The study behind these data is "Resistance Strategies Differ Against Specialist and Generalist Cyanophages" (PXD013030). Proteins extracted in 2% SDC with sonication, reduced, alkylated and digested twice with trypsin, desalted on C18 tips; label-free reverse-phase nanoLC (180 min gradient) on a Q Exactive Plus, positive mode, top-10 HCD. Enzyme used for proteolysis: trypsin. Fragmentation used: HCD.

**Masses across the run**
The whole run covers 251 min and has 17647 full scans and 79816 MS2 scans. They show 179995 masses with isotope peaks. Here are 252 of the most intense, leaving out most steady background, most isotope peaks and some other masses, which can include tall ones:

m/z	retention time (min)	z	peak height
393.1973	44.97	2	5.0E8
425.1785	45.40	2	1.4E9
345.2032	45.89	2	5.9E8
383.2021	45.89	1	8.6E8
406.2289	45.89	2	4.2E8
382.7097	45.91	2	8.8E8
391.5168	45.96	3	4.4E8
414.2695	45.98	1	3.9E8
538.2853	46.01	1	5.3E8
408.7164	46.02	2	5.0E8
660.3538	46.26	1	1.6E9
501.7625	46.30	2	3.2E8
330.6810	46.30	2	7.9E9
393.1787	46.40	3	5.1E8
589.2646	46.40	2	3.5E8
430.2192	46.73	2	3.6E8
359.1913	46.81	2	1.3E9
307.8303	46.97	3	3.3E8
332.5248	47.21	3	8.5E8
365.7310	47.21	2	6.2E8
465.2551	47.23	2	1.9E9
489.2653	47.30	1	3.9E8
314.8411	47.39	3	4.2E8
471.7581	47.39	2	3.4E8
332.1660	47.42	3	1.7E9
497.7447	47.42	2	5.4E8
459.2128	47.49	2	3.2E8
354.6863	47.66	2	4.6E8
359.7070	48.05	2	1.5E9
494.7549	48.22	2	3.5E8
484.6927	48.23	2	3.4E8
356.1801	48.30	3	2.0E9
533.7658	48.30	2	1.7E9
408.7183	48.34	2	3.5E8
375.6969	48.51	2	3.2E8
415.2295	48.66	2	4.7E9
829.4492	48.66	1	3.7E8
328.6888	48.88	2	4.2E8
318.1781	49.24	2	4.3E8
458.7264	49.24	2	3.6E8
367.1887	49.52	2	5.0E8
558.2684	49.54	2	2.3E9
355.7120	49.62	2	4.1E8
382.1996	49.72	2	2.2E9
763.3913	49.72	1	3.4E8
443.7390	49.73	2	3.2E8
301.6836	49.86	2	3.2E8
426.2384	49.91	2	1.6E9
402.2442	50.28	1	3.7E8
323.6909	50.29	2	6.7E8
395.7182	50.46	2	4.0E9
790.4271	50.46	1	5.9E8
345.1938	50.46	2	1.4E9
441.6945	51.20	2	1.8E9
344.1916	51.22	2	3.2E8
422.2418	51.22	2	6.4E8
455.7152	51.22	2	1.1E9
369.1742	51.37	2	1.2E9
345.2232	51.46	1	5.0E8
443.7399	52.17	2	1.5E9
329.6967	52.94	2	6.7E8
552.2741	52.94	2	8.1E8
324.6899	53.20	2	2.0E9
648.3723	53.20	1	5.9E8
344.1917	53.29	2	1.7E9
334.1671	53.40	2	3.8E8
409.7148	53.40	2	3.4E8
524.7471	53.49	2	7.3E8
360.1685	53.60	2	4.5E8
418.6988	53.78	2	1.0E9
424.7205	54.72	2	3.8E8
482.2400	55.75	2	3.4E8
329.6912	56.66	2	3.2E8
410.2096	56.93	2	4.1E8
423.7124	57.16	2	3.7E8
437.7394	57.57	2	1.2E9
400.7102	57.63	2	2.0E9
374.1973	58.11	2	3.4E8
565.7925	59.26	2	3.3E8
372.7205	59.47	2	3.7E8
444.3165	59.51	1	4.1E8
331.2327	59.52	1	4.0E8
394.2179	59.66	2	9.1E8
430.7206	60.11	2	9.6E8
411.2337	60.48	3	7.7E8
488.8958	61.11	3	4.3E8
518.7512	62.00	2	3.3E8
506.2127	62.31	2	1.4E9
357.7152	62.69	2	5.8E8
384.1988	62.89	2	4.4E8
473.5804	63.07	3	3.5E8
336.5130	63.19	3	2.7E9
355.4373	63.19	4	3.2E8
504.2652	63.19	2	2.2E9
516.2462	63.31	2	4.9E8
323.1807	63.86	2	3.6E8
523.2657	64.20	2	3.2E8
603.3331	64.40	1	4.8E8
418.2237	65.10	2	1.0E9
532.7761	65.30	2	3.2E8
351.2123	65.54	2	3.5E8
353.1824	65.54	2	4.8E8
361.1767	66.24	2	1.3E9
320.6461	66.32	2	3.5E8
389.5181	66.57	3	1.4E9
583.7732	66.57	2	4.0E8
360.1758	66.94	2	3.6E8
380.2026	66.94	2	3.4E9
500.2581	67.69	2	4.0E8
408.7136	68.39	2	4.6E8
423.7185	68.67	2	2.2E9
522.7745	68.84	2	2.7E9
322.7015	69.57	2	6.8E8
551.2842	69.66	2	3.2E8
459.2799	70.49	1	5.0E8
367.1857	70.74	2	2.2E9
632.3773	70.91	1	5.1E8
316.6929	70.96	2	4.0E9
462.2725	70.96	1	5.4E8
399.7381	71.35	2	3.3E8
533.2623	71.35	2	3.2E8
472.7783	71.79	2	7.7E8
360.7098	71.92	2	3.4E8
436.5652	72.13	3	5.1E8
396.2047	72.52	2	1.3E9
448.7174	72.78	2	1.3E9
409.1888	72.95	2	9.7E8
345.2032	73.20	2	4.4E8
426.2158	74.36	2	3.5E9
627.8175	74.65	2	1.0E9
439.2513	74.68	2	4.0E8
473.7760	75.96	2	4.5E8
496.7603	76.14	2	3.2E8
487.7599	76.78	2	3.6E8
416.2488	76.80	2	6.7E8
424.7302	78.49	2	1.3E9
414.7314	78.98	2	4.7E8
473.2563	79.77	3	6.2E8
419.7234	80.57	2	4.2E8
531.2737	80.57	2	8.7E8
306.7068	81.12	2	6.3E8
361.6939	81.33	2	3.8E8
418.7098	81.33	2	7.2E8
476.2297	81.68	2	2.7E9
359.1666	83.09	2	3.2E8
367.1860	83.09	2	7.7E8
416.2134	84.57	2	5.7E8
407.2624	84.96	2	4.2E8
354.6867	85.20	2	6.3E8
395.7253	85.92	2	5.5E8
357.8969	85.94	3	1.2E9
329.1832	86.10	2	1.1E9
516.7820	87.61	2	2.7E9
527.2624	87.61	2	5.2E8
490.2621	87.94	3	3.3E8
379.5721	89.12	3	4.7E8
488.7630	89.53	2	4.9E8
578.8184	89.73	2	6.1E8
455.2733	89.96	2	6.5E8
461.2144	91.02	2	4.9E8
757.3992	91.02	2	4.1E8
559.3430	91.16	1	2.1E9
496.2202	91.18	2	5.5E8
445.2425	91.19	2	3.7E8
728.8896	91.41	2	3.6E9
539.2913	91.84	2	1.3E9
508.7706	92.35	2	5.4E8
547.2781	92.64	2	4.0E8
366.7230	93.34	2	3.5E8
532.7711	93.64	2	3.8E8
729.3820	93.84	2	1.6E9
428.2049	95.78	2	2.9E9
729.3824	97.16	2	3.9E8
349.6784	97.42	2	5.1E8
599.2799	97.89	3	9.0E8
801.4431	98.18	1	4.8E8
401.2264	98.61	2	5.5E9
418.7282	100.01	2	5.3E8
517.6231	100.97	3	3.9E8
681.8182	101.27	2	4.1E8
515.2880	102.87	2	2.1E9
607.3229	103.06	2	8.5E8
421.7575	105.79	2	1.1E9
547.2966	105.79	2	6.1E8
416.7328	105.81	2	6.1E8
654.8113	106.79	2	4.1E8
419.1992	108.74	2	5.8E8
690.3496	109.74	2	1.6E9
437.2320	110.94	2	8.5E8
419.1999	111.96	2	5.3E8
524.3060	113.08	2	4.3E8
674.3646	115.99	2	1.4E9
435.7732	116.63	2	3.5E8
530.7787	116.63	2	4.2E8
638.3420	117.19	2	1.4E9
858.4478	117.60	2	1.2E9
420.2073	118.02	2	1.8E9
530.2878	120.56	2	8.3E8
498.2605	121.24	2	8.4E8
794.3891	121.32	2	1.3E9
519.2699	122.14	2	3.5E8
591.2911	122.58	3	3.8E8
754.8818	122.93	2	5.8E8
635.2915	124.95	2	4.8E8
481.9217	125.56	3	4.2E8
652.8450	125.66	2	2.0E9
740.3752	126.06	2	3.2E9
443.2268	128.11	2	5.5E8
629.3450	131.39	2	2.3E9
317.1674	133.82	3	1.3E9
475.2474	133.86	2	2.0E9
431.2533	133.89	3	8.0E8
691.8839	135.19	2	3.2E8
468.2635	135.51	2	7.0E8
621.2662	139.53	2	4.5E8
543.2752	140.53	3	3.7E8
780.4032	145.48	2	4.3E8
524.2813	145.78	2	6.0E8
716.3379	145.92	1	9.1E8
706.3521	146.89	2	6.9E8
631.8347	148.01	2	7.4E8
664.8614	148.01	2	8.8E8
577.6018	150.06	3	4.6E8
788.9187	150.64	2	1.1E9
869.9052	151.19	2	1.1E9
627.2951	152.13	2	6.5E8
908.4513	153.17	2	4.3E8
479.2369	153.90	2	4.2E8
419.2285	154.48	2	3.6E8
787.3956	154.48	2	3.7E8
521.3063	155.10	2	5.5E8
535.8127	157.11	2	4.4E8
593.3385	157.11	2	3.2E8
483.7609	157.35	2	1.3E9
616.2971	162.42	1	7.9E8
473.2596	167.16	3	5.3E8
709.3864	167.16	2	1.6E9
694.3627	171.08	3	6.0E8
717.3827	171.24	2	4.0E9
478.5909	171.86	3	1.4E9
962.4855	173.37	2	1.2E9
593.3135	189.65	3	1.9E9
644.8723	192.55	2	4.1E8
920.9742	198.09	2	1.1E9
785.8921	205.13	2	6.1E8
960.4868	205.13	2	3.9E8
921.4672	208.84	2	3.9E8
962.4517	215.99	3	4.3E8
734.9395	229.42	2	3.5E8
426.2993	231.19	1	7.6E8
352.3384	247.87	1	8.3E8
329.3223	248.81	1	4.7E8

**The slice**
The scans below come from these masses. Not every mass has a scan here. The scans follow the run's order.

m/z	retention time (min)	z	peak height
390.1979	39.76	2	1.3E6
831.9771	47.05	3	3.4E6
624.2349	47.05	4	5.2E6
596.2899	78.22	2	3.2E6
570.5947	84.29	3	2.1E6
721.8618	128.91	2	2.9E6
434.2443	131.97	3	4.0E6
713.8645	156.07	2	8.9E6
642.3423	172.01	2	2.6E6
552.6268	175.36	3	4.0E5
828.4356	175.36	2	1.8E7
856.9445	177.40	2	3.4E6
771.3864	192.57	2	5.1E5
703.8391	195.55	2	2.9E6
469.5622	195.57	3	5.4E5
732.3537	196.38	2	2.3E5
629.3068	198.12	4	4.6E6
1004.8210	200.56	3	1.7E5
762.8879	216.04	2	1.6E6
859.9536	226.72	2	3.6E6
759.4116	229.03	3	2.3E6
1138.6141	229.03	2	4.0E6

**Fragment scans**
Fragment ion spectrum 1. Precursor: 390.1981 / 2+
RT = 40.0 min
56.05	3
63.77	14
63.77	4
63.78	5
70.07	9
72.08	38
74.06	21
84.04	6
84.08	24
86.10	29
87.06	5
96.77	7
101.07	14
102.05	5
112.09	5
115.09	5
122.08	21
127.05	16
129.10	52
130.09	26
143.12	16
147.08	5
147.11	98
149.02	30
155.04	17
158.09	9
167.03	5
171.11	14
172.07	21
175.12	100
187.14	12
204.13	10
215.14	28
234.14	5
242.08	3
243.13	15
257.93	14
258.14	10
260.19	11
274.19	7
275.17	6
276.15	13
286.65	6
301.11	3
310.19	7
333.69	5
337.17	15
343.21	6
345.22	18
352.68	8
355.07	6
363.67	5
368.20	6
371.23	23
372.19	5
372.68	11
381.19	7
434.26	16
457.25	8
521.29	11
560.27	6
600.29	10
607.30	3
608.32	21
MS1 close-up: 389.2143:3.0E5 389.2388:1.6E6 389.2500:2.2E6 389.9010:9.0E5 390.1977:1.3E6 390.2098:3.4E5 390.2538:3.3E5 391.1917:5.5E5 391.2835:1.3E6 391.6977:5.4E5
Likeliest peptide: GNSSSSLK
Certainty: 99%
Competing matches: none
Assigned peaks: y1 +K 147.11, y2 +L 260.19, y4 +SS 434.26, y5 +S 521.29, y6 +S 608.32, b2 +GN 172.07, y1-H2O 129.10, y1-NH3 130.09, y7-H2O^2+ 352.68, b2-NH3 155.04, b3-NH3 242.08, precursor-H2O^2+ 381.19, immonium K-NH3 84.08, immonium L/I 86.10, immonium N 87.06

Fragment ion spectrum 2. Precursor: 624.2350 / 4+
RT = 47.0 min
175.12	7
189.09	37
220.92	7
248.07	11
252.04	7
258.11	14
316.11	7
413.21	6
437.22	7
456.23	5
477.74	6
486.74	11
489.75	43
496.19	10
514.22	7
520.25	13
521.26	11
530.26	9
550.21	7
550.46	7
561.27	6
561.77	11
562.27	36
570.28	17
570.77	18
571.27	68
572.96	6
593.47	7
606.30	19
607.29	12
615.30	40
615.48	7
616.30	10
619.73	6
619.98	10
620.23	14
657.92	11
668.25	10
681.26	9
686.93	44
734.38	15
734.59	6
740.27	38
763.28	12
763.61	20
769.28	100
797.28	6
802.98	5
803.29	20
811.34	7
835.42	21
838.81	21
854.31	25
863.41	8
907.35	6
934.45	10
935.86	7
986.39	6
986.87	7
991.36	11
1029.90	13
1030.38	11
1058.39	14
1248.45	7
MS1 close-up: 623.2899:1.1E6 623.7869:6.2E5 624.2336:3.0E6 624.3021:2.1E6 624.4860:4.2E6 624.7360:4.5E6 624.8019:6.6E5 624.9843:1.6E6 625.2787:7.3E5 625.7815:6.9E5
Likeliest peptide: STSC[Carbamidomethyl]STGHANNEPC[Carbamidomethyl]HGEGSC[Carbamidomethyl]GC[Carbamidomethyl]K
Certainty: 99%
Competing matches: none
Assigned peaks: y6 668.25, y7 +E 797.28, y8 +G 854.31, y9 +H 991.36, y9^2+ 496.19, y11 +PC[Carbamidomethyl] 1248.45, y14^2+ +NNE 803.29, y15^2+ +A 838.81, y16^2+ +H 907.35, y17^2+ +G 935.86, y18^2+ +T 986.39, y18^3+ 657.92, y19^2+ +S 1029.90, y19^3+ 686.93, y20^3+ +C[Carbamidomethyl] 740.27, y21^3+ +S 769.28, y22^3+ +T 802.98, b2 +ST 189.09, b7 681.26, b3-H2O 258.11, b11-H2O^2+ 550.21, precursor-H2O^4+ 619.73, precursor-NH3^4+ 619.98, internal SC[Carbamidomethyl] 248.07, precursor-NH3^4+ 13C 620.23

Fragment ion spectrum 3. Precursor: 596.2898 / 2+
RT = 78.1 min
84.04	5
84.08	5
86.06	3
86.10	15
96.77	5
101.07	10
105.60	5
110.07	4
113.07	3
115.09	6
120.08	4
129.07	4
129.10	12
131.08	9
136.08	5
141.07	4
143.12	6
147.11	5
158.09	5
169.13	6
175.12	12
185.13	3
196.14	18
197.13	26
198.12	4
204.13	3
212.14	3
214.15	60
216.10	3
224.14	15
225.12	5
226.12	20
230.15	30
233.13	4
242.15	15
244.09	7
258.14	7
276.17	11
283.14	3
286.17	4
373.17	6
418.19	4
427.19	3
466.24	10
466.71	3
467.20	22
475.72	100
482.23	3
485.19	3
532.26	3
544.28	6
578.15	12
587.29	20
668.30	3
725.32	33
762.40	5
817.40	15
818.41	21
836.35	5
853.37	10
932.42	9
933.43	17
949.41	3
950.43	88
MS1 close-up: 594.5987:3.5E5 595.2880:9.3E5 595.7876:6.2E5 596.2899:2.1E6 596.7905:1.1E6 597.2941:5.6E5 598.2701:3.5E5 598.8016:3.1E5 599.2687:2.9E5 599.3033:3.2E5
Likeliest peptide: QLPQGSDYQR
Certainty: 99%
Competing matches: none
Assigned peaks: y1 +R 175.12, y3 +YQ 466.24, y5 +SD 668.30, y6 +G 725.32, y7 +Q 853.37, y7^2+ 427.19, y8 +P 950.43, y8^2+ 475.72, y9^2+ +L 532.26, b2 +QL 242.15, y1-NH3 158.09, y7-NH3 836.35, y7-H2O^2+ 418.19, y8-H2O 932.42, y8-H2O^2+ 466.71, y8-NH3^2+ 467.20, b2-H2O 224.14, b2-NH3 225.12, a1 101.07, a2 214.15, precursor-H2O^2+ 587.29, internal PQ-CO 198.12, internal PQ 226.12, internal PQG 283.14, internal PQGSD 485.19, immonium Q-NH3 84.04, immonium L/I 86.10, immonium Y 136.08

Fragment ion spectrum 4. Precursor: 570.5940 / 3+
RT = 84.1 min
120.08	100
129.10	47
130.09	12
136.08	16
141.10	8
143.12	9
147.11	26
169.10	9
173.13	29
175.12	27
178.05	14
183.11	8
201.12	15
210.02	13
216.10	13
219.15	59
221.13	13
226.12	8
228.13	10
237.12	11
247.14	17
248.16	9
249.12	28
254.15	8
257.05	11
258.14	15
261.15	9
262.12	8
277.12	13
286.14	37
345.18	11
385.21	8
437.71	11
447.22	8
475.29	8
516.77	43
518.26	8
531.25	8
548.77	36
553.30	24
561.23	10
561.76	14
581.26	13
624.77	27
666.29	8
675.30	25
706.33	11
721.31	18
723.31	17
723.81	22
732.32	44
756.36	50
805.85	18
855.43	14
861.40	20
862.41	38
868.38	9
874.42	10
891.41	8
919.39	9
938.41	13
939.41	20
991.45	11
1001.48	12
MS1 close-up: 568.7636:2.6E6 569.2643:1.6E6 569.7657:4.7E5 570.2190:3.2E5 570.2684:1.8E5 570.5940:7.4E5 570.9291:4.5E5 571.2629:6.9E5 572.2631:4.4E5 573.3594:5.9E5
Likeliest peptide: VFNTSC[Carbamidomethyl]GTC[Carbamidomethyl]HAGGITK
Certainty: 99%
Competing matches: none
Assigned peaks: y1 +K 147.11, y2 +T 248.16, y5 +GGI 475.29, y10 1001.48, y11^2+ +C[Carbamidomethyl] 581.26, y12^2+ +S 624.77, y13^2+ +T 675.30, y14^2+ +N 732.32, y15^2+ +F 805.85, b2 +VF 247.14, y1-H2O 129.10, y1-NH3 130.09, y4-NH3^2+ 201.12, y13-H2O^2+ 666.29, y14-NH3^2+ 723.81, b5-H2O 531.25, a2 219.15, internal GGI 228.13, immonium F 120.08

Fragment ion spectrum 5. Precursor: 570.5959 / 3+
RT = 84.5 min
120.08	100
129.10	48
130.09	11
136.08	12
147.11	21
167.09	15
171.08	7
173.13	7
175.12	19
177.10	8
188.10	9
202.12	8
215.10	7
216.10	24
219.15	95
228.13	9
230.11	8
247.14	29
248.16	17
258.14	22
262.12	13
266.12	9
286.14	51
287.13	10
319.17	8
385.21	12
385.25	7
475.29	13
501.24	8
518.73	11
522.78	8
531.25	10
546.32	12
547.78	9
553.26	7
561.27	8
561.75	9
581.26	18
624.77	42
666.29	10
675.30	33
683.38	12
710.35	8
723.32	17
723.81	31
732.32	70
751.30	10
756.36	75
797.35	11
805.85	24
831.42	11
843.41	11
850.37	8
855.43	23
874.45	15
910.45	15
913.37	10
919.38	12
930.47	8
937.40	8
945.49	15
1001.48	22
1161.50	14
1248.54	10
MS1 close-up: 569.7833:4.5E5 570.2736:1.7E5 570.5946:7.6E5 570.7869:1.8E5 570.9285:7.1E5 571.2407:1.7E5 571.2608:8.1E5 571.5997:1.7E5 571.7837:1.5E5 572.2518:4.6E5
The same precursor as scan 4 and at about the same time. Shared peaks include scan 4's y2, y5, y10, y11^2+, y12^2+, y13^2+, y14^2+ and y15^2+.
Likeliest peptide: VFNTSC[Carbamidomethyl]GTC[Carbamidomethyl]HAGGITK
Certainty: 99%
Competing matches: none
Assigned peaks: y1 +K 147.11, y2 +T 248.16, y5 +GGI 475.29, y6 +A 546.32, y7 +H 683.38, y8 +C[Carbamidomethyl] 843.41, y10 +GT 1001.48, y10^2+ 501.24, y11 +C[Carbamidomethyl] 1161.50, y11^2+ 581.26, y12 +S 1248.54, y12^2+ 624.77, y13^2+ +T 675.30, y14^2+ +N 732.32, y15^2+ +F 805.85, b2 +VF 247.14, y1-H2O 129.10, y1-NH3 130.09, y13-H2O^2+ 666.29, y14-H2O^2+ 723.32, y14-NH3^2+ 723.81, b5-H2O 531.25, a2 219.15, internal NT-CO 188.10, internal NT 216.10, internal GGI 228.13, internal FN 262.12, internal HAG 266.12, immonium F 120.08

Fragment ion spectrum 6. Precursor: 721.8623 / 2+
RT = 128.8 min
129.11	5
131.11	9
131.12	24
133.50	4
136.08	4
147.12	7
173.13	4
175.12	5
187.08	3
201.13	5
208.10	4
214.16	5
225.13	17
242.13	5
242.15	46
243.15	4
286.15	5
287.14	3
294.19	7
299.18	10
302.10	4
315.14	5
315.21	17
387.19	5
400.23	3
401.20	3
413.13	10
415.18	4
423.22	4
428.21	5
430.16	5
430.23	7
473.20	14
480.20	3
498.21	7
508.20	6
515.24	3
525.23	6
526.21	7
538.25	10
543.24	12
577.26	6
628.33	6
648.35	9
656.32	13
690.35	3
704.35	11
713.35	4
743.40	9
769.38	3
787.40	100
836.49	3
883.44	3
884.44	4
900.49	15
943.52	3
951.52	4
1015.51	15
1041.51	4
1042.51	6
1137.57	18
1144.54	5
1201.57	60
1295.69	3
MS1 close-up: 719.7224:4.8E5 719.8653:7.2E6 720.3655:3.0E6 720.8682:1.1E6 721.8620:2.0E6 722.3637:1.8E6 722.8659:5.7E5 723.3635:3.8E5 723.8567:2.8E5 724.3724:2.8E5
Likeliest peptide: LQGEDIPLM[Oxidation]DPAK
Certainty: 99%
Competing matches: none
Assigned peaks: y4 430.23, y5 +M[Oxidation] 577.26, y6 +L 690.35, y7 +P 787.40, y8 +I 900.49, y9 +D 1015.51, y10 +E 1144.54, y11 +G 1201.57, b4 428.21, b5 +D 543.24, b6 +I 656.32, y7-H2O 769.38, y8-CH4SO 836.49, y8-NH3 883.44, y9-CH4SO 951.52, y11-CH4SO 1137.57, b5-H2O 525.23, b5-NH3 526.21, a5 515.24, a6 628.33, precursor-NH3^2+ 713.35, internal GED 302.10, internal GEDI 415.18, internal PLM[Oxidation]D 473.20

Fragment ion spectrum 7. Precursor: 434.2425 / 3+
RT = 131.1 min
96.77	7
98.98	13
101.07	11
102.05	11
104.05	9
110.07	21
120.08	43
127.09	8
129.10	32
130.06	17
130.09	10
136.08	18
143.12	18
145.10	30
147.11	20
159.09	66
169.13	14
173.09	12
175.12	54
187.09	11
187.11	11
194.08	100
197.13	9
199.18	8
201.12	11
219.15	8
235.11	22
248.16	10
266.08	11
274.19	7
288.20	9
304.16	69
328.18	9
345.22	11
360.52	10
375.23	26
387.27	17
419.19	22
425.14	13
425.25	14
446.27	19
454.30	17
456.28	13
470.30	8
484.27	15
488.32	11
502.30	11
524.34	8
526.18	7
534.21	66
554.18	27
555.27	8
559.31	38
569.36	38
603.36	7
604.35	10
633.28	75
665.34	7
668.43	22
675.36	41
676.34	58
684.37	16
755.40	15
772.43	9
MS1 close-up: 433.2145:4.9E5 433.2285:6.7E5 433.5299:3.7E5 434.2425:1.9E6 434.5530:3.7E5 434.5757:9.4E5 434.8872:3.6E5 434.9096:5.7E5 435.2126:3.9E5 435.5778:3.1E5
Likeliest peptide: LKIDVVVDDER
Certainty: 99%
Competing matches: none
Assigned peaks: y1 +R 175.12, y2 +E 304.16, y3 +D 419.19, y4 +D 534.21, y5 +V 633.28, b4 470.30, b5 +V 569.36, b6 +V 668.43, b3-H2O^2+ 169.13, internal IDV 328.18, internal KIDV 456.28, immonium E 102.05

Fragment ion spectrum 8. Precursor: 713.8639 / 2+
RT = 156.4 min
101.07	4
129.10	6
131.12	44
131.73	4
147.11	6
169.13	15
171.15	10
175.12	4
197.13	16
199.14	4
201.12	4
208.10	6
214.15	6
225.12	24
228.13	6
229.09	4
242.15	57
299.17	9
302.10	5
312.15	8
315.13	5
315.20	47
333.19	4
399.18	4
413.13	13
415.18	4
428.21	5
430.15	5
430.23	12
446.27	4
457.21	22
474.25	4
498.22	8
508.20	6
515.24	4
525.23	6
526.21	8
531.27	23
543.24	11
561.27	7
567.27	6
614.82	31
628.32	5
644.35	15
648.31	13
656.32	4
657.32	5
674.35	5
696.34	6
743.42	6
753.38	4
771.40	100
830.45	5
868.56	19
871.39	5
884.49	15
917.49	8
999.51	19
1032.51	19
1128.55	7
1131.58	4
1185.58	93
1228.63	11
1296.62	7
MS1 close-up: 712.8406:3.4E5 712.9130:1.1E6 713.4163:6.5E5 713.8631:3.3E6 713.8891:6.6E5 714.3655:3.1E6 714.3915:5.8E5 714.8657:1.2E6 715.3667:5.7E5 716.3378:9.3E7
Against scan 6, the neutral mass is about 16.00 Da lighter. Shared peaks include scan 6's b4, b5, b6 and y4. Shifted by that mass: that scan's y5 to 561.27, y6 to 674.35, y7 to 771.40, y8 to 884.49, y9 to 999.51.
Likeliest peptide: LQGEDIPLMDPAK
Certainty: 99%
Competing matches: none
Assigned peaks: y1 +K 147.11, y3 +PA 315.20, y4 +D 430.23, y5 +M 561.27, y6 +L 674.35, y7 +P 771.40, y8 +I 884.49, y9 +D 999.51, y10 +E 1128.55, y11 +G 1185.58, y12^2+ +Q 657.32, b2 +LQ 242.15, b3 +G 299.17, b4 +E 428.21, b5 +D 543.24, b6 +I 656.32, y1-H2O 129.10, y2-NH3 201.12, y12-NH3 1296.62, y12-H2O^2+ 648.31, b2-NH3 225.12, b5-H2O 525.23, b5-NH3 526.21, a2 214.15, a5 515.24, a6 628.32, internal GED 302.10, internal QGE 315.13, internal GEDI 415.18, internal QGED 430.15, internal PLMD 457.21, immonium Q 101.07

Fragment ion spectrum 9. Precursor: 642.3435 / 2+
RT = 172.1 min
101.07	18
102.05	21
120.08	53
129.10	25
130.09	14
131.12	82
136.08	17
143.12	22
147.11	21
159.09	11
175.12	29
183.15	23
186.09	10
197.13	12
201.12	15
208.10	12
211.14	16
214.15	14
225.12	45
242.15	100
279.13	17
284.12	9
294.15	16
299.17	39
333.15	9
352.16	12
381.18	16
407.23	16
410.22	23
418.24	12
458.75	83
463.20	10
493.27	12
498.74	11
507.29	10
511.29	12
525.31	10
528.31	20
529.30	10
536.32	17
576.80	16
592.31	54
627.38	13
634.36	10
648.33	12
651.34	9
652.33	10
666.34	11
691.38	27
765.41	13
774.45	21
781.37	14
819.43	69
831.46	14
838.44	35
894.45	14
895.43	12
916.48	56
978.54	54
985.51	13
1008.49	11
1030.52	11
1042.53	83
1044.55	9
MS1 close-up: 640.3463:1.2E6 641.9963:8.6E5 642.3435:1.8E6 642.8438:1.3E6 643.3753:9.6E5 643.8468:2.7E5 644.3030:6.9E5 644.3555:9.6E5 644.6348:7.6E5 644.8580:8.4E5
Likeliest peptide: LQGFFVGQLM[Oxidation]K
Certainty: 99%
Competing matches: none
Assigned peaks: y1 +K 147.11, y2 +M[Oxidation] 294.15, y3 +L 407.23, y5 +GQ 592.31, y6 +V 691.38, y7 +F 838.44, y8 +F 985.51, y9 +G 1042.53, b2 +LQ 242.15, b3 +G 299.17, y1-H2O 129.10, y1-NH3 130.09, y5-CH4SO 528.31, y6-CH4SO 627.38, y7-CH4SO 774.45, y9-CH4SO 978.54, b2-NH3 225.12, a2 214.15, internal QGF 333.15, internal GFF 352.16, immonium Q 101.07, immonium F 120.08

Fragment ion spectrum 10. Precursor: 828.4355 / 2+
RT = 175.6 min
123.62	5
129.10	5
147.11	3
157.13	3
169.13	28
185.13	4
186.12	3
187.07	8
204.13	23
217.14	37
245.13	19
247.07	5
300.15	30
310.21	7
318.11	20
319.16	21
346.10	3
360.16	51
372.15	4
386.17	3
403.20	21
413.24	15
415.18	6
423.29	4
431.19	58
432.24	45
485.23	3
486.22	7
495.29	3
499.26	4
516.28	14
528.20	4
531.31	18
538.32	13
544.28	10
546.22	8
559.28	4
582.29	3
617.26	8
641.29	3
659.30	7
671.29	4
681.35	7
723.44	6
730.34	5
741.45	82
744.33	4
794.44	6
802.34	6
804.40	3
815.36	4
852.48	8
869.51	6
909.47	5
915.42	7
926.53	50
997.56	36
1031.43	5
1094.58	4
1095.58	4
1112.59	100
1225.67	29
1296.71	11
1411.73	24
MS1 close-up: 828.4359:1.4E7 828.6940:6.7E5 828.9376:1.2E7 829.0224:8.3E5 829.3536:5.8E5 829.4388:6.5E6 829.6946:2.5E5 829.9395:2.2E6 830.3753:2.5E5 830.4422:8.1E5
Likeliest peptide: LMDAIDAGQPLVLDGK
Certainty: 99%
Competing matches: none
Assigned peaks: y1 +K 147.11, y2 +G 204.13, y3 +D 319.16, y4 +L 432.24, y5 +V 531.31, y7 +PL 741.45, y8 +Q 869.51, y9 +G 926.53, y10 +A 997.56, y11 +D 1112.59, y12 +I 1225.67, y13 +A 1296.71, y14 +D 1411.73, b2 +LM 245.13, b3 +D 360.16, b4 +A 431.19, b5 +I 544.28, b6 +D 659.30, b7 +A 730.34, b9 +GQ 915.42, y1-H2O 129.10, y2-H2O 186.12, y7-H2O 723.44, y8-NH3 852.48, y11-H2O 1094.58, b6-H2O 641.29, a2 217.14, a4 403.20, a5 516.28, internal AI-CO 157.13, internal AI 185.13, internal DA 187.07, internal MD 247.07, internal DAI 300.15, internal PLV 310.21, internal MDA 318.11, internal DAGQ 372.15, internal DAID 415.18, internal PLVL 423.29, internal PLVLD 538.32, y11-H2O 13C 1095.58

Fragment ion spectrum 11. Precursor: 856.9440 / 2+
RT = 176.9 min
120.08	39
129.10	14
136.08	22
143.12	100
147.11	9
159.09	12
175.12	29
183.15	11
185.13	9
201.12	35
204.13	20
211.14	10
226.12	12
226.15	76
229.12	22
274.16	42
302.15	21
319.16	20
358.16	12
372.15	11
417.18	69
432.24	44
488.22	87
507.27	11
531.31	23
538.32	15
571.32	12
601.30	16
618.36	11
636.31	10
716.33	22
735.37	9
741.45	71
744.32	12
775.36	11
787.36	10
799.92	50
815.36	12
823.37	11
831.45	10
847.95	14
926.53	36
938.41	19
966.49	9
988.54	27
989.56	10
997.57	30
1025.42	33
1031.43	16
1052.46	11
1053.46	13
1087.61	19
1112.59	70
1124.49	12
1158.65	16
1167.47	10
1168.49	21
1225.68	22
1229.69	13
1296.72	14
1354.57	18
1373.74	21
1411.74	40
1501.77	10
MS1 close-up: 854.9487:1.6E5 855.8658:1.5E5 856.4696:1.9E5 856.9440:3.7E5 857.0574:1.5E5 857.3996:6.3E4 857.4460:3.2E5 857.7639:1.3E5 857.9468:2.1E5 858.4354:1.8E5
Relative to scan 10, the neutral mass is about 57.02 Da heavier. The peaks in common include that scan's y5, y7, y9, y10, y11, y12, y13 and y14. Shifted by that mass: that scan's b2 to 302.15, b3 to 417.18, b4 to 488.22, b5 to 601.30, b6 to 716.33.
Likeliest peptide: [Carbamidomethyl]-LMDAIDAGQPLVLDGK
Certainty: 55%
Competing matches: LM[Carbamidomethyl]DAIDAGQPLVLDGK (confidence 15%)
Positional isomers that this scan does not fully resolve.
Assigned peaks (top candidate): y1 +K 147.11, y2 +G 204.13, y3 +D 319.16, y4 +L 432.24, y5 +V 531.31, y7 +PL 741.45, y9 +GQ 926.53, y10 +A 997.57, y11 +D 1112.59, y12 +I 1225.68, y13 +A 1296.72, y14 +D 1411.74, b2 +[Carbamidomethyl]-LM 302.15, b3 +D 417.18, b4 +A 488.22, b5 +I 601.30, b6 +D 716.33, b7 +A 787.36, y1-H2O 129.10, b10-NH3 1052.46, a1 143.12, a2 274.16, internal PL-CO 183.15, internal AI 185.13, internal ID-CO 201.12, internal PL 211.14, internal QP 226.12, internal ID 229.12, internal PLVLD 538.32, b10-NH3 13C 1053.46

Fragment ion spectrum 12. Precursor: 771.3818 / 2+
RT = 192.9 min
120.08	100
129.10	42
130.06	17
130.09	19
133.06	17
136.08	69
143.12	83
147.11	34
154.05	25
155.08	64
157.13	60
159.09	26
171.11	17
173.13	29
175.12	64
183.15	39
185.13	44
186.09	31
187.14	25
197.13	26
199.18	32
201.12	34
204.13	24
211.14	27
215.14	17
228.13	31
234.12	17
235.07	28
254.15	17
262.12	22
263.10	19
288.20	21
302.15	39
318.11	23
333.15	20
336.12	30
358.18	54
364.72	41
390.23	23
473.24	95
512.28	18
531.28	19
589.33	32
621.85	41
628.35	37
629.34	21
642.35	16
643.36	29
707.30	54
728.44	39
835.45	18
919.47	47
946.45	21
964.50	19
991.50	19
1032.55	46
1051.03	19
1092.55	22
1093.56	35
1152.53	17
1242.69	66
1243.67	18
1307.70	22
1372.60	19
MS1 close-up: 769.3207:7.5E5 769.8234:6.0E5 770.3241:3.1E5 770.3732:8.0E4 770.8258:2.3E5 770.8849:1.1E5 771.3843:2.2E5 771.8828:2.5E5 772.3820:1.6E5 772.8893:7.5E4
Likeliest peptide: SM[Oxidation]TIEQ[Deamidated]FVAQSVGK
Certainty: 99%
Competing matches: none
Assigned peaks: y1 +K 147.11, y2 +G 204.13, y4 +SV 390.23, y6 +AQ 589.33, y9 +Q[Deamidated]FV 964.50, y10 +E 1093.56, y12 +TI 1307.70, b2 +SM[Oxidation] 235.07, b3 +T 336.12, b6 +IEQ[Deamidated] 707.30, b10 1152.53, y1-H2O 129.10, y1-NH3 130.09, b3-H2O 318.11, immonium F 120.08

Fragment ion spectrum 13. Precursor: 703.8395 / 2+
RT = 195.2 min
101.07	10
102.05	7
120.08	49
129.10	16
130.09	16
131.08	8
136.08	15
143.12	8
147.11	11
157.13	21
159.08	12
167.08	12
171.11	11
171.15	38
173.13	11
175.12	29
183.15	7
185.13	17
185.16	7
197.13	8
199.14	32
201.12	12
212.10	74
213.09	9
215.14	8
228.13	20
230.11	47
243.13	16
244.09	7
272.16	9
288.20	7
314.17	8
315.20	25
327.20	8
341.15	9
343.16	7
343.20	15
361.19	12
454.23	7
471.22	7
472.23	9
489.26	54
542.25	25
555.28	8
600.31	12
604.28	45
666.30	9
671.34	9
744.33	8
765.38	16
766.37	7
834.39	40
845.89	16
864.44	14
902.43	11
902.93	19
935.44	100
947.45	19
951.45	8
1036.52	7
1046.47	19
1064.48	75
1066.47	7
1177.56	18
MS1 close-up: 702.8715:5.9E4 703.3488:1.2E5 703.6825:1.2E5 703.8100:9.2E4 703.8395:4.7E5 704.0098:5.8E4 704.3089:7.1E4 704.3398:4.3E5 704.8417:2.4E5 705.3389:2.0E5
Likeliest peptide: ASALETMVDGAWR
Certainty: 99%
Competing matches: none
Assigned peaks: y1 +R 175.12, y2 +W 361.19, y4 +GA 489.26, y5 +D 604.28, y7 +MV 834.39, y8 +T 935.44, y9 +E 1064.48, y10 +L 1177.56, b2 +AS 159.08, b3 +A 230.11, b4 +L 343.20, b5 +E 472.23, b11 1046.47, b3-H2O 212.10, b5-H2O 454.23, b6-H2O 555.28, a2 131.08, a4 315.20, internal AL-CO 157.13, internal AL 185.13, internal LE-CO 215.14, internal LE 243.13, internal DGA 244.09, internal SAL 272.16, internal ALE 314.17, internal VDGA 343.16, immonium E 102.05

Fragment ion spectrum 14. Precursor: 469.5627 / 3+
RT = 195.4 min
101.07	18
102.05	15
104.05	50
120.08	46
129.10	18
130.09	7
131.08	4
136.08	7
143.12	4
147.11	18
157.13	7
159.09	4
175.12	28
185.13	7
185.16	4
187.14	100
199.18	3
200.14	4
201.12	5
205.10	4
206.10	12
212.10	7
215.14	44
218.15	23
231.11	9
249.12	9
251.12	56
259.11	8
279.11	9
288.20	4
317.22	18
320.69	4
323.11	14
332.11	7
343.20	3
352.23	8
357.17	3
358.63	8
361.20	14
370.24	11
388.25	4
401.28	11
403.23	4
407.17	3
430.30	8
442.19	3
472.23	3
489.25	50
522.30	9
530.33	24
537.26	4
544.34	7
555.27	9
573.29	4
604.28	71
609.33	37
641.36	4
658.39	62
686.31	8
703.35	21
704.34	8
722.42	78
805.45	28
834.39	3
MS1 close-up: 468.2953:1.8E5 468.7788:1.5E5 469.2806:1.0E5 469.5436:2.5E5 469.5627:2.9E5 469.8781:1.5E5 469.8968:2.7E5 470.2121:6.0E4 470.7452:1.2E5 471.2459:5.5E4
Same neutral mass as scan 13, in a different charge state and at about the same time. Shared peaks include scan 13's b4, b5, y1, y2, y4, y5 and y7.
Likeliest peptide: ASALETMVDGAWR
Certainty: 99%
Competing matches: none
Assigned peaks: y1 +R 175.12, y2 +W 361.20, y4 +GA 489.25, y5 +D 604.28, y6 +V 703.35, y7 +M 834.39, b4 343.20, b5 +E 472.23, b6 +T 573.29, b7 +M 704.34, b3-H2O 212.10, b6-H2O 555.27, b7-H2O 686.31, a2 131.08, immonium E 102.05, immonium M 104.05, immonium W 159.09

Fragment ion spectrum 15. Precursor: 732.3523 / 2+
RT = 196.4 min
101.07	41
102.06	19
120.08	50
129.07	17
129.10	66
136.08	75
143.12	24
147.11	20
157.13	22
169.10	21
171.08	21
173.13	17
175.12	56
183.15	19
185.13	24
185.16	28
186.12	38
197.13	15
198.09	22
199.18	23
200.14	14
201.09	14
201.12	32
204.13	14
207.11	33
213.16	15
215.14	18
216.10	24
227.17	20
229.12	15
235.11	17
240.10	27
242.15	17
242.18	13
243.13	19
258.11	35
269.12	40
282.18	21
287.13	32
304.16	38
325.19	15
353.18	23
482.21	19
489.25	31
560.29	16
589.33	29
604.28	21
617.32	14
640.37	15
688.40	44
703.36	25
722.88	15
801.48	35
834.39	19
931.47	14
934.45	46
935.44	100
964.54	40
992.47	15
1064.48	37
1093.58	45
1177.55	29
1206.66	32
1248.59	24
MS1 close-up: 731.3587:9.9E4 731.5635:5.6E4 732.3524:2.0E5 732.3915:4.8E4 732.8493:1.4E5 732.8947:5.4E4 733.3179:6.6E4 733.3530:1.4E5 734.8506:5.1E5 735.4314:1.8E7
Against scan 14, this peptide measures about 57.02 Da heavier. Recurring here: scan 14's y1, y4, y5, y6 and y7.
Likeliest peptide: [Carbamidomethyl]-ASALETMVDGAWR
Certainty: 80%
Competing matches: none
Assigned peaks: y1 +R 175.12, y4 +GAW 489.25, y5 +D 604.28, y6 +V 703.36, y7 +M 834.39, y8 +T 935.44, y9 +E 1064.48, y10 +L 1177.55, y11 +A 1248.59, b1 +[Carbamidomethyl]-A 129.07, b2 +S 216.10, b3 +A 287.13, b2-H2O 198.09, b3-H2O 269.12, a1 101.07, immonium E 102.06

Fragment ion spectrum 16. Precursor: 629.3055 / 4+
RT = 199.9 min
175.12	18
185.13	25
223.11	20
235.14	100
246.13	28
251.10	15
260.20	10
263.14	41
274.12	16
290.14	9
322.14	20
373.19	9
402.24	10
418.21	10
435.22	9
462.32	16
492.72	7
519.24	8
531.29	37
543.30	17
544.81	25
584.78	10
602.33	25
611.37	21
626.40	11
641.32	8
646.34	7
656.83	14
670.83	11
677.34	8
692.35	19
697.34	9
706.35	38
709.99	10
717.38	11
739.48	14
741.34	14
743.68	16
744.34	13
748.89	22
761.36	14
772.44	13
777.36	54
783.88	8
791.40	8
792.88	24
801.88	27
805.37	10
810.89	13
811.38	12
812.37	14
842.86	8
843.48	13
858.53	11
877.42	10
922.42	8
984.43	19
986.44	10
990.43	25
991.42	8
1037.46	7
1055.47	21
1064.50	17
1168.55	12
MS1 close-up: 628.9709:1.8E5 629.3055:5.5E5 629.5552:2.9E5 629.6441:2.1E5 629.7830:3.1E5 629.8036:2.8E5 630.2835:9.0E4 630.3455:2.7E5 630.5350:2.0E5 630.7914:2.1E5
Likeliest peptide: ALTTGVQYAQGLVALGGDDEQLEK + a calcium ion in place of two protons (+37.947 Da) (site open)
Certainty: 40%
Competing matches: none
Assigned peaks: y5 646.34, y6 +D 761.36, y14^2+ 741.34, y15^2+ +Q 805.37, y17^2+ +YA 922.42, y18^2+ +Q 986.44, y20^2+ +GV 1064.50, b2 +AL 185.13, y6-NH3 744.34

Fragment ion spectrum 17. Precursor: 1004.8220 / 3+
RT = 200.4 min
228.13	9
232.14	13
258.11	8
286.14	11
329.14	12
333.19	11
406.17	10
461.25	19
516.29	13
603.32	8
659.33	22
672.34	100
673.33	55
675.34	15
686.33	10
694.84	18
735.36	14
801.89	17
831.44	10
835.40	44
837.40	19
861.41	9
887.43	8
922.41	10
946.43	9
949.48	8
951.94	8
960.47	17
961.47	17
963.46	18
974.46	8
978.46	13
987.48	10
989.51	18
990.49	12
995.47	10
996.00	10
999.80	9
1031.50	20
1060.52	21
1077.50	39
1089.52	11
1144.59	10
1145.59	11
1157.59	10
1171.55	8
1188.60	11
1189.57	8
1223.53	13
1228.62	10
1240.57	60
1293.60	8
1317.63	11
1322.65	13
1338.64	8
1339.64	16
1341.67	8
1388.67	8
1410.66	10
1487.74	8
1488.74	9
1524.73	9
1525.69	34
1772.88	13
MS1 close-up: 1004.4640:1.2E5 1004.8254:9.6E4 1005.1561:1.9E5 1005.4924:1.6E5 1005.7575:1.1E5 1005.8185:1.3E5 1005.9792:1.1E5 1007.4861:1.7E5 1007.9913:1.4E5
Likeliest peptide: KLAGNYDQVAQEAVDAVYNQYPNGATGR
Certainty: 99%
Competing matches: none
Assigned peaks: y2 +GR 232.14, y3 +T 333.19, y5 +GA 461.25, y7 +PN 672.34, y8 +Y 835.40, y9 +Q 963.46, y10 +N 1077.50, y11 +Y 1240.57, y12 +V 1339.64, y13 +A 1410.66, y14 +D 1525.69, b9 989.51, b10 +A 1060.52, b11 +Q 1188.60, b12 +E 1317.63, b12^2+ 659.33, b13 +A 1388.67, b13^2+ 694.84, b14 +V 1487.74, b15^2+ +D 801.89, b16^2+ +A 837.40, b17 +V 1772.88, b20^2+ +YNQ 1089.52, y9-NH3 946.43, y11-NH3 1223.53, b13-NH3^2+ 686.33, b14-H2O^2+ 735.36, internal QV 228.13, internal QE 258.11, internal AVD 286.14, internal AQE 329.14, internal YNQ 406.17, b14 13C 1488.74

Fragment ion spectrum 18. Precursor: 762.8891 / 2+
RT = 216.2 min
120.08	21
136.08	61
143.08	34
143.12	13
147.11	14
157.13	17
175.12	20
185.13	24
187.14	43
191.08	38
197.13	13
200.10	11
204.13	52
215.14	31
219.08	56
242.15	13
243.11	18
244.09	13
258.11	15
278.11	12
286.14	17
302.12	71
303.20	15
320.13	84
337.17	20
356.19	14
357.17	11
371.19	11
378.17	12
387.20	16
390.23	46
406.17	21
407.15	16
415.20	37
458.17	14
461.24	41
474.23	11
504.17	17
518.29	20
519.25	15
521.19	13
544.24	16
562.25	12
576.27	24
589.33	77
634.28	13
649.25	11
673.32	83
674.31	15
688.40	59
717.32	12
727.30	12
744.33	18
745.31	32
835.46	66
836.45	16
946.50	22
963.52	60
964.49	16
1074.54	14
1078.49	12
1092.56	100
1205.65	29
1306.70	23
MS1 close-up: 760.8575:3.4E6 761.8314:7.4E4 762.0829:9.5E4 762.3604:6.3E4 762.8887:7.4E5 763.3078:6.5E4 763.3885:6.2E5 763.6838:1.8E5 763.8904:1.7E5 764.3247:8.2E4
Relative to scan 12, the neutral mass is about 16.99 Da lighter. Recurring here: that scan's y1, y2, y4 and y6.
Likeliest peptide: SMTIEQFVAQSVGK
Certainty: 99%
Competing matches: none
Assigned peaks: y1 +K 147.11, y2 +G 204.13, y3 +V 303.20, y4 +S 390.23, y5 +Q 518.29, y6 +A 589.33, y7 +V 688.40, y8 +F 835.46, y9 +Q 963.52, y10 +E 1092.56, y11 +I 1205.65, y12 +T 1306.70, b2 +SM 219.08, b3 +T 320.13, b5 +IE 562.25, y9-NH3 946.50, b3-H2O 302.12, b4-H2O 415.20, b5-H2O 544.24, a2 191.08, internal TI-CO 187.14, internal TI-H2O 197.13, internal AQ 200.10, internal TI 215.14, internal EQ 258.11, internal IEQ 371.19, immonium F 120.08

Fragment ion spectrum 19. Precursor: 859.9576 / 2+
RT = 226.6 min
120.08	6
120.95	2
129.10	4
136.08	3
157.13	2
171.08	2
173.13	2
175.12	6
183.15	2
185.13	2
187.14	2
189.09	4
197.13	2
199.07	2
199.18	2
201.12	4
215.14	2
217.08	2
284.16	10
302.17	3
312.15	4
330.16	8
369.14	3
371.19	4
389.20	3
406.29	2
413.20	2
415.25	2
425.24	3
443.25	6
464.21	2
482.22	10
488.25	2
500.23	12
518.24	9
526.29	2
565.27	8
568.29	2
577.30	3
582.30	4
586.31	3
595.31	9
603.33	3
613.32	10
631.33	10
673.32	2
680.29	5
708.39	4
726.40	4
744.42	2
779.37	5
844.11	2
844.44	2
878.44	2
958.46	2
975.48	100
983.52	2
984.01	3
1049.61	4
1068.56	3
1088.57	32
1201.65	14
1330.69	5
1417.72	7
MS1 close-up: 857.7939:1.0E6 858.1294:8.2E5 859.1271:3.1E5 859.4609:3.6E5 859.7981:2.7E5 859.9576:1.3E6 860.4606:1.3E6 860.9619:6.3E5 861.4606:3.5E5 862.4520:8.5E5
Likeliest peptide: STLSEILPVVDNFER
Certainty: 90%
Competing matches: none
Assigned peaks: y1 +R 175.12, y4 +NFE 565.27, y5 +D 680.29, y6 +V 779.37, y7 +V 878.44, y8 +P 975.48, y8^2+ 488.25, y9 +L 1088.57, y10 +I 1201.65, y11 +E 1330.69, y12 +S 1417.72, b2 +ST 189.09, b3 +L 302.17, b4 +S 389.20, b5 +E 518.24, b6 +I 631.33, y8-NH3 958.46, b2-H2O 171.08, b3-H2O 284.16, b4-H2O 371.19, b5-H2O 500.23, b6-H2O 613.32, b7-H2O 726.40, a6 603.33, internal LS-CO 173.13, internal TL-CO 187.14, internal PV 197.13, internal SE-H2O 199.07, internal LS 201.12, internal TL 215.14, internal SE 217.08, internal LSE-H2O 312.15, internal LSE 330.16, internal LSEI 443.25, immonium F 120.08

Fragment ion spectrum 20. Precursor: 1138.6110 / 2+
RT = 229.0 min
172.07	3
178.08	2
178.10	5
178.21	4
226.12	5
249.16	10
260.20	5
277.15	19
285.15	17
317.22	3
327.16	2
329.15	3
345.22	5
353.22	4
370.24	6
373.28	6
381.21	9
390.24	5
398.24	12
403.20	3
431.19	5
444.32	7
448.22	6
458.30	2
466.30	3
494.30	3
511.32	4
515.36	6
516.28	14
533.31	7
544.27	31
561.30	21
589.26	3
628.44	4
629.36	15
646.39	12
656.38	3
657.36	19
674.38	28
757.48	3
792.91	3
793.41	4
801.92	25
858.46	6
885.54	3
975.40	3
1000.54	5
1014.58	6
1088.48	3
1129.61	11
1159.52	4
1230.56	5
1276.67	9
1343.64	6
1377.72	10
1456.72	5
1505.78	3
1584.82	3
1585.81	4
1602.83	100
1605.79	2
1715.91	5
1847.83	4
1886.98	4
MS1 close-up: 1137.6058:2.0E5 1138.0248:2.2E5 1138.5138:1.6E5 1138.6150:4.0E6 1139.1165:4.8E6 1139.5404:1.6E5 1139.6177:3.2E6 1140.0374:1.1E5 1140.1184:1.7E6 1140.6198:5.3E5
Likeliest peptide: LYIGNLPQTFDEQELAALIK
Certainty: 99%
Competing matches: none
Assigned peaks: y2 +IK 260.20, y3 +L 373.28, y4 +A 444.32, y5 +A 515.36, y7 +EL 757.48, y8 +Q 885.54, y9 +E 1014.58, y10 +D 1129.61, y11 +F 1276.67, y12 +T 1377.72, y13 +Q 1505.78, y14 +P 1602.83, y14^2+ 801.92, y15 +L 1715.91, y15^2+ 858.46, y17 +GN 1886.98, b2 +LY 277.15, b3 +I 390.24, b5 +GN 561.30, b6 +L 674.38, b9 +PQT 1000.54, y14-H2O 1584.82, y14-NH3 1585.81, y14-H2O^2+ 792.91, y14-NH3^2+ 793.41, b5-NH3 544.27, b6-H2O 656.38, b6-NH3 657.36, a2 249.16, a5 533.31, a6 646.39, internal GN 172.07, internal PQ 226.12, internal IGN 285.15, internal PQT 327.16, internal IGNL 398.24, internal YIGN 448.22, internal PQTFD 589.26

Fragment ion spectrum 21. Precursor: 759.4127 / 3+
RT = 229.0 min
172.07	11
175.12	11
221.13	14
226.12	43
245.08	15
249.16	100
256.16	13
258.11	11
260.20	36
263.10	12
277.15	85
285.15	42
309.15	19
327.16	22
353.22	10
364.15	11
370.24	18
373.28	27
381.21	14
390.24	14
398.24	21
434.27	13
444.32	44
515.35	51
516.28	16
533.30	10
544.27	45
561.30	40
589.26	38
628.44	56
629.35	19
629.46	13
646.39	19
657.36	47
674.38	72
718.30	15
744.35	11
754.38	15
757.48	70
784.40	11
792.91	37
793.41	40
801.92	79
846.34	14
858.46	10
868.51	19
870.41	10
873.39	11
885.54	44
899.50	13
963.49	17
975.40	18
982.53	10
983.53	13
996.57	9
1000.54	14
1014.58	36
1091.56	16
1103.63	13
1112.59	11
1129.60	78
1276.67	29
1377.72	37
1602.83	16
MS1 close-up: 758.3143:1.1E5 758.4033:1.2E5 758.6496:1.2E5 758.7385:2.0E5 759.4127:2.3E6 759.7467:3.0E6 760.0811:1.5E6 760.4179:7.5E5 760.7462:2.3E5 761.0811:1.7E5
Same neutral mass as scan 20, in a different charge state and at about the same time. Shared peaks include that scan's y8, y9, y10, y11, y12, y14, y14^2+ and y15^2+.
Likeliest peptide: LYIGNLPQTFDEQELAALIK
Certainty: 99%
Competing matches: none
Assigned peaks: y2 +IK 260.20, y3 +L 373.28, y4 +A 444.32, y5 +A 515.35, y6 +L 628.44, y7 +E 757.48, y8 +Q 885.54, y9 +E 1014.58, y10 +D 1129.60, y11 +F 1276.67, y12 +T 1377.72, y14 +PQ 1602.83, y14^2+ 801.92, y15^2+ +L 858.46, b2 +LY 277.15, b3 +I 390.24, b5 +GN 561.30, b6 +L 674.38, b8 +PQ 899.50, b9 +T 1000.54, y8-NH3 868.51, y8-H2O^2+ 434.27, y9-H2O 996.57, y10-NH3 1112.59, y14-H2O^2+ 792.91, y14-NH3^2+ 793.41, b5-NH3 544.27, b6-NH3 657.36, b9-H2O 982.53, a2 249.16, a5 533.30, a6 646.39, internal GN 172.07, internal PQ 226.12, internal DE 245.08, internal LAA 256.16, internal EQ 258.11, internal FD 263.10, internal IGN 285.15, internal PQT-H2O 309.15, internal PQT 327.16, internal TFD 364.15, internal IGNL 398.24, internal PQTFD 589.26, internal PQTFDE 718.30

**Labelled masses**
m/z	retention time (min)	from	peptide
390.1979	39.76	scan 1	GNSSSSLK
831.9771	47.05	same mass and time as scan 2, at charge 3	STSC[Carbamidomethyl]STGHANNEPC[Carbamidomethyl]HGEGSC[Carbamidomethyl]GC[Carbamidomethyl]K
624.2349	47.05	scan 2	STSC[Carbamidomethyl]STGHANNEPC[Carbamidomethyl]HGEGSC[Carbamidomethyl]GC[Carbamidomethyl]K
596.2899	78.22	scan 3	QLPQGSDYQR
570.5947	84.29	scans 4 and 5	VFNTSC[Carbamidomethyl]GTC[Carbamidomethyl]HAGGITK
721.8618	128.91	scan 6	LQGEDIPLM[Oxidation]DPAK
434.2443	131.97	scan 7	LKIDVVVDDER
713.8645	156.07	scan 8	LQGEDIPLMDPAK
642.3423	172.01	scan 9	LQGFFVGQLM[Oxidation]K
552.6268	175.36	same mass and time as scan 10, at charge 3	LMDAIDAGQPLVLDGK
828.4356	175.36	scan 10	LMDAIDAGQPLVLDGK
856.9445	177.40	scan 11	[Carbamidomethyl]-LMDAIDAGQPLVLDGK (uncertain)
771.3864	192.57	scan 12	SM[Oxidation]TIEQ[Deamidated]FVAQSVGK
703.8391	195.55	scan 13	ASALETMVDGAWR
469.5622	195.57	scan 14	ASALETMVDGAWR
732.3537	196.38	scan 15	[Carbamidomethyl]-ASALETMVDGAWR (uncertain)
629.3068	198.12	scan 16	ALTTGVQYAQGLVALGGDDEQLEK with a calcium ion in place of two protons (+37.947 Da) (unlocalised) (only a guess)
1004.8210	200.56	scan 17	KLAGNYDQVAQEAVDAVYNQYPNGATGR
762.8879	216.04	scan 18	SMTIEQFVAQSVGK
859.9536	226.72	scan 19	STLSEILPVVDNFER
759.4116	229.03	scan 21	LYIGNLPQTFDEQELAALIK
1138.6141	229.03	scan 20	LYIGNLPQTFDEQELAALIK